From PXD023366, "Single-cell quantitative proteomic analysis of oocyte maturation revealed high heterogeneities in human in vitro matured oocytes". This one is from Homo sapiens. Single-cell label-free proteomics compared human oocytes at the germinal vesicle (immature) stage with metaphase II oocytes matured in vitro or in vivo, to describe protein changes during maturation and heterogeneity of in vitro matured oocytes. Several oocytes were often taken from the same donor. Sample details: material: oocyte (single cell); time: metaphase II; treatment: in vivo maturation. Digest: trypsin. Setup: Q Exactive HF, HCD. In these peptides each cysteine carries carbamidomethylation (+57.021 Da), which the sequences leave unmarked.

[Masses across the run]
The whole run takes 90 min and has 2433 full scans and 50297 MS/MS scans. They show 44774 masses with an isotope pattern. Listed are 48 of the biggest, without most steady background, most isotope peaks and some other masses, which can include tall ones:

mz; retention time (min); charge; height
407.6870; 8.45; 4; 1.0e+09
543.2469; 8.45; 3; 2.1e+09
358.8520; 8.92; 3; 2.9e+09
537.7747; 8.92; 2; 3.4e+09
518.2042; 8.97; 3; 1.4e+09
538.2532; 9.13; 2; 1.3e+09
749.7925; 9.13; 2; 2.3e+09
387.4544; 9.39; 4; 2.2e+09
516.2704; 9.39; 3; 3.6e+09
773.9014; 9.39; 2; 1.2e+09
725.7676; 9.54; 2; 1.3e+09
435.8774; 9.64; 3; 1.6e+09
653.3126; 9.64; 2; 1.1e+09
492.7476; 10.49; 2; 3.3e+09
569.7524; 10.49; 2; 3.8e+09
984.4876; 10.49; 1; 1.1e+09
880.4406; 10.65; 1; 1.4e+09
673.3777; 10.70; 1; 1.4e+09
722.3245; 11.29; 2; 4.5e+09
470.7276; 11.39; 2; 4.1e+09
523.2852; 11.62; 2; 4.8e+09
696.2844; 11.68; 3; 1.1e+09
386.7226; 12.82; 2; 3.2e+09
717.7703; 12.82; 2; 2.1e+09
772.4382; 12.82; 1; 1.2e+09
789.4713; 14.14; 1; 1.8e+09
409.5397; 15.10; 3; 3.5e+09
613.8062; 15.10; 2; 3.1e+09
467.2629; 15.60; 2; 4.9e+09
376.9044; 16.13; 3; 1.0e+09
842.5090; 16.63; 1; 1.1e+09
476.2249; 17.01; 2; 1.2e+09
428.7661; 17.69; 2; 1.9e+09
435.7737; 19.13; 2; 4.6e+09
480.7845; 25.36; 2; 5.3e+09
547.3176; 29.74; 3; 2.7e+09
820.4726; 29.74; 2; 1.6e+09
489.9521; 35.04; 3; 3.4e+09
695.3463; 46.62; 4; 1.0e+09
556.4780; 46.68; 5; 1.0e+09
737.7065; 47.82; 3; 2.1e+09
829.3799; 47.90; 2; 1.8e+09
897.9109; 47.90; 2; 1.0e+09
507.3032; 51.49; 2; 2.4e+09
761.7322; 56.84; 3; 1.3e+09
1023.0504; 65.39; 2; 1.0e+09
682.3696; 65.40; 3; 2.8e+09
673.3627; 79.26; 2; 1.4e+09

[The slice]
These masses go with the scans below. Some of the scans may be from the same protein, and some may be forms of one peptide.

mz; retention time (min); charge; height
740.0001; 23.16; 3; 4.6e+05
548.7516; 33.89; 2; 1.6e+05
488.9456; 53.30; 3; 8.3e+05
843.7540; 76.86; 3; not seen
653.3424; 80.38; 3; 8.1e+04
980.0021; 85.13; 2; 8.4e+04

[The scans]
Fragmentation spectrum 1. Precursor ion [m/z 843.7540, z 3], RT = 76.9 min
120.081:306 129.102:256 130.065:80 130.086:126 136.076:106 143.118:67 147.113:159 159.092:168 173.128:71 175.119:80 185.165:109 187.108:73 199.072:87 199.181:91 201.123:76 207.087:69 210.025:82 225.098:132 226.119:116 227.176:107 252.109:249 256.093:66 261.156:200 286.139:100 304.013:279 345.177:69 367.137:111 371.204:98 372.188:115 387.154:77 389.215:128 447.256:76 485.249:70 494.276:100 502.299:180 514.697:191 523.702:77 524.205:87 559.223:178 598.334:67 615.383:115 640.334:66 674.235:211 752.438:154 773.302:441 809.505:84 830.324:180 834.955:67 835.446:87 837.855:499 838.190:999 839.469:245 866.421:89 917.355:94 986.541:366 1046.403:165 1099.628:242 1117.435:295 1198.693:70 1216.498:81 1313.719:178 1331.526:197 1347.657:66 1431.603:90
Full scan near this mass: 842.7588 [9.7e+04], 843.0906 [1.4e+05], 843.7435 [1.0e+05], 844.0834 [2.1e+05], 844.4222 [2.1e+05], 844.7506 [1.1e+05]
Possible sequences:
* HNDCFVGSEAVDVIFSHLIQNK	0.90
From: DEP domain-containing protein 7 (DEPDC7, Q96QD5)
Marked peaks: 120.08 is imm F, 129.10 is y1-H2O, 130.09 is y1-NH3, 147.11 is y1, 199.18 is int LI-CO, 207.09 is int SH-H2O, 225.10 is int SH, 227.18 is int LI, 252.11 is b2, 261.16 is y2, 286.14 is int AVD, 367.14 is b3, 371.20 is y3-H2O, 372.19 is y3-NH3, 387.15 is b6++, 389.22 is y3, 485.25 is int IFSH, 502.30 is y4, 514.70 is b9-H2O++, 523.70 is b9++, 524.21 is b9++ M+1, 559.22 is b10++, 615.38 is y5, 674.24 is b5, 752.44 is y6, 773.30 is b6, 830.32 is b7, 839.47 is y7, 917.36 is b8, 986.54 is y8, 1046.40 is b9, 1099.63 is y9, 1117.44 is b10, 1198.69 is y10, 1216.50 is b11, 1313.72 is y11, 1331.53 is b12

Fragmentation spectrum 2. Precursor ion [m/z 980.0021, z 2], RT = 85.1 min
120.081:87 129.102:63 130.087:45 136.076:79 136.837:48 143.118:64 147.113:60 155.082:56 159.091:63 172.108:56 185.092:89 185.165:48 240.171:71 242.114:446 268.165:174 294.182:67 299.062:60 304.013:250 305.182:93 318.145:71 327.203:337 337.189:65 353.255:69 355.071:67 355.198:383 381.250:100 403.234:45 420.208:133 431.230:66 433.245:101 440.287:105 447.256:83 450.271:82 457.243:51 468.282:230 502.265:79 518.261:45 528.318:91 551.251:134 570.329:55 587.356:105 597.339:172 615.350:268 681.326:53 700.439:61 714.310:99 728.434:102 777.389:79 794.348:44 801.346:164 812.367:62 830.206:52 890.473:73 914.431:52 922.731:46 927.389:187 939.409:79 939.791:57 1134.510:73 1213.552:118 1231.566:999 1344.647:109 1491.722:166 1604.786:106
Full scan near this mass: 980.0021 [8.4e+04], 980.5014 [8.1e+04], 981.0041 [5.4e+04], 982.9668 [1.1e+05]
Possible sequences:
* SPGIIFIPGYLSYMN[Deamidated]GTK	0.99
From: Palmitoyl-protein thioesterase ABHD10, mitochondrial (ABHD10, Q9NUJ1)
Marked peaks: 120.08 is imm F, 129.10 is y1-H2O, 130.09 is y1-NH3, 136.08 is imm Y, 147.11 is y1, 155.08 is int PG, 185.09 is b2, 242.11 is b3, 268.17 is int PGI, 305.18 is y3, 318.15 is int PGY, 327.20 is a4, 337.19 is b4-H2O, 355.20 is b4, 381.25 is int PGII, 420.21 is y4, 431.23 is int IPGY, 440.29 is a5, 450.27 is b5-H2O, 468.28 is b5, 518.26 is int PGYLS, 528.32 is int PGIIF, 551.25 is y5, 587.36 is a6, 597.34 is b6-H2O, 615.35 is b6, 681.33 is int PGYLSY, 700.44 is a7, 714.31 is y6, 728.43 is b7, 801.35 is y7, 914.43 is y8, 1134.51 is y10, 1213.55 is y11-H2O, 1231.57 is y11, 1344.65 is y12, 1491.72 is y13

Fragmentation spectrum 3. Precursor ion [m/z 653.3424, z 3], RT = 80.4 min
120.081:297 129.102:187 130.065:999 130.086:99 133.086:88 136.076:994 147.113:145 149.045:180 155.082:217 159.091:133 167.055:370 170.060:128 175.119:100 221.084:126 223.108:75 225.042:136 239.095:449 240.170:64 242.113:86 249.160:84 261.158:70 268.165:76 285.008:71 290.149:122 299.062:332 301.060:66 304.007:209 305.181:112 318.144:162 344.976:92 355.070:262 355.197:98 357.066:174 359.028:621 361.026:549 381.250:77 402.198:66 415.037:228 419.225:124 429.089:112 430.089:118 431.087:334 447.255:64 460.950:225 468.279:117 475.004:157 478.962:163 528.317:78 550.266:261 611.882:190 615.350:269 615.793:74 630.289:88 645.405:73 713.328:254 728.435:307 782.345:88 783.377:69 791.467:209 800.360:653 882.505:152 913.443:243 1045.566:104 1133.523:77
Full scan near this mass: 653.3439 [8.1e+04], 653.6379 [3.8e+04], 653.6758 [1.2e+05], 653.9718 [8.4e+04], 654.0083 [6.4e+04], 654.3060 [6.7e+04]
Against scan 2, the neutral mass is about 0.98 Da lighter. Recurring here: that scan's b3, b4, b5, b6, b7, y1 and y3. Moved by the same mass: that scan's y4 to 419.23, y5 to 550.27, y6 to 713.33, y7 to 800.36, y8 to 913.44.
Possible sequences:
* SPGIIFIPGYLSYMNGTK	0.99
From: Palmitoyl-protein thioesterase ABHD10, mitochondrial (ABHD10, Q9NUJ1)
Marked peaks: 120.08 is imm F, 129.10 is y1-H2O, 130.09 is y1-NH3, 136.08 is imm Y, 147.11 is y1, 242.11 is b3, 268.17 is int PGI, 305.18 is y3, 318.14 is int PGY, 355.20 is b4, 381.25 is int PGII, 402.20 is y4-NH3, 419.23 is y4, 468.28 is b5, 528.32 is int PGIIF, 550.27 is y5, 615.35 is b6, 615.79 is y11++, 713.33 is y6, 728.44 is b7, 782.35 is y7-H2O, 800.36 is y7, 882.51 is b9, 913.44 is y8, 1045.57 is b10, 1133.52 is y10

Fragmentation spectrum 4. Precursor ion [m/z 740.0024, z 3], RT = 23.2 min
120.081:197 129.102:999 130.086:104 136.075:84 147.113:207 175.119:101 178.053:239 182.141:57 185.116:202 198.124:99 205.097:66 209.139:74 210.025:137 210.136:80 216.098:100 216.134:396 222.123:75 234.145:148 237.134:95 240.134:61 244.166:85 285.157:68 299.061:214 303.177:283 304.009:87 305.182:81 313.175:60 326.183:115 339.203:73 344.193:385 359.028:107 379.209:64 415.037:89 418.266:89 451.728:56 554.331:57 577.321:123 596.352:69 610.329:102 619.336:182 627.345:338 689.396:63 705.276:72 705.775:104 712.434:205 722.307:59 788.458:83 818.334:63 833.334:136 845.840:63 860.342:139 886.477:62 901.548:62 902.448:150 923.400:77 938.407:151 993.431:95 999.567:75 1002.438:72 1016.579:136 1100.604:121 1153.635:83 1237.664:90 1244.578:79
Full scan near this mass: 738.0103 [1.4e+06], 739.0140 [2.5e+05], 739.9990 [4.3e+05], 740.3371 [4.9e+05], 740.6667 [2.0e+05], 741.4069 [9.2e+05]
Possible sequences:
* SKQPLPSAPENNPEEELASK plus an iron(III) ion in place of three protons (+52.911 Da), site not determined	0.40
* other	0.60
From: Aurora kinase A (AURKA, O14965), if the peptide is right
Marked peaks: 129.10 is y1-H2O, 130.09 is y1-NH3, 147.11 is y1, 198.12 is b2-H2O, 216.13 is b2, 234.15 is y2, 305.18 is y3, 326.18 is b3-H2O, 339.20 is int QPL, 344.19 is b3, 418.27 is y4, 451.73 is y8++, 554.33 is b5, 705.28 is y12++, 705.78 is y12++ M+1, 902.45 is y8

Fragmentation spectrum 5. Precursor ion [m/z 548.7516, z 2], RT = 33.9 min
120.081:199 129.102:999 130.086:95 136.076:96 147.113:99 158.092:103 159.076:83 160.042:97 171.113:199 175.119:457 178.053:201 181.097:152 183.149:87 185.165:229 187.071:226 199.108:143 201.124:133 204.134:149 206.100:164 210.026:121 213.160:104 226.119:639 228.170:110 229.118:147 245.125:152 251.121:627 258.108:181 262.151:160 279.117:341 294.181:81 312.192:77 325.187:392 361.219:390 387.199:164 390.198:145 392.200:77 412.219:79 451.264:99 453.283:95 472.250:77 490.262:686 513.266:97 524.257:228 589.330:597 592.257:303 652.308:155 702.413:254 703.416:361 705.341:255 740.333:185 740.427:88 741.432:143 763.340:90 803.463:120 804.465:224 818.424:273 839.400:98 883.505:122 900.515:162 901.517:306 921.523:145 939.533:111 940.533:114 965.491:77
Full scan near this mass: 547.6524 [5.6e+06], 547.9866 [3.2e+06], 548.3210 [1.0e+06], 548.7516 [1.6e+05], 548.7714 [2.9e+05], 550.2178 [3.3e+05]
Possible sequences:
* GEAVTDHPDR	0.75
* other	0.25
From: T-cell leukemia/lymphoma protein 1A (TCL1A, P56279), if the peptide is right
Marked peaks: 158.09 is y1-NH3, 159.08 is a2, 175.12 is y1, 187.07 is b2, 258.11 is b3, 387.20 is y3, 524.26 is y4, 740.33 is y6, 839.40 is y7

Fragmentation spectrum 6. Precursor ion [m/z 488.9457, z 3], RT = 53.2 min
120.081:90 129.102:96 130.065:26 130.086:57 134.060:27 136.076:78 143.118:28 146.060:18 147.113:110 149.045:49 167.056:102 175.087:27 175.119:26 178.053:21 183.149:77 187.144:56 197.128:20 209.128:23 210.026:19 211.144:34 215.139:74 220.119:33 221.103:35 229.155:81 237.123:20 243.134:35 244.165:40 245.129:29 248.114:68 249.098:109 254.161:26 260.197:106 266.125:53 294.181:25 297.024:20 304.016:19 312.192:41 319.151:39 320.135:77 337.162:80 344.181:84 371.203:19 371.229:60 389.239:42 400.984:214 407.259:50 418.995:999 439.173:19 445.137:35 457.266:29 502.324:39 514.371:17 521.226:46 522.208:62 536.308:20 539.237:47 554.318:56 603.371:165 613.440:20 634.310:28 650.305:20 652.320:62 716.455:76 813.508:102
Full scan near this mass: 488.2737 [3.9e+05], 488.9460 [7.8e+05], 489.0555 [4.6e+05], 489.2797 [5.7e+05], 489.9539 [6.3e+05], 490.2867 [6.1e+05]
Possible sequences:
* QHAW[Oxidation]LPLTIEIK	0.90
From: T-cell leukemia/lymphoma protein 1A (TCL1A, P56279)
Marked peaks: 129.10 is y1-H2O, 130.09 is y1-NH3, 147.11 is y1, 248.11 is b2-H2O, 249.10 is b2-NH3, 260.20 is y2, 266.13 is b2, 294.18 is int PLT-H2O, 312.19 is int PLT, 319.15 is b3-H2O, 320.14 is b3-NH3, 337.16 is b3, 344.18 is int TIE, 371.23 is y3-H2O, 389.24 is y3, 407.26 is y7++, 457.27 is int LTIE, 502.32 is y4, 521.23 is b4-H2O, 522.21 is b4-NH3, 539.24 is b4, 554.32 is int PLTIE, 603.37 is y5, 634.31 is b5-H2O, 652.32 is b5, 716.46 is y6, 813.51 is y7

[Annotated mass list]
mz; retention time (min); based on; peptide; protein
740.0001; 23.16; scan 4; SKQPLPSAPENNPEEELASK with an iron(III) ion in place of three protons (+52.911 Da); the site is not settled (only a guess); AURKA, if the peptide is right
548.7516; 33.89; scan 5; GEAVTDHPDR (uncertain); TCL1A, if the peptide is right
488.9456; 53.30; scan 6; QHAW[Oxidation]LPLTIEIK; TCL1A
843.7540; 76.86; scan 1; HNDCFVGSEAVDVIFSHLIQNK; DEPDC7
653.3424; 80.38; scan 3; SPGIIFIPGYLSYMNGTK; ABHD10
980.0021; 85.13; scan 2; SPGIIFIPGYLSYMN[Deamidated]GTK; ABHD10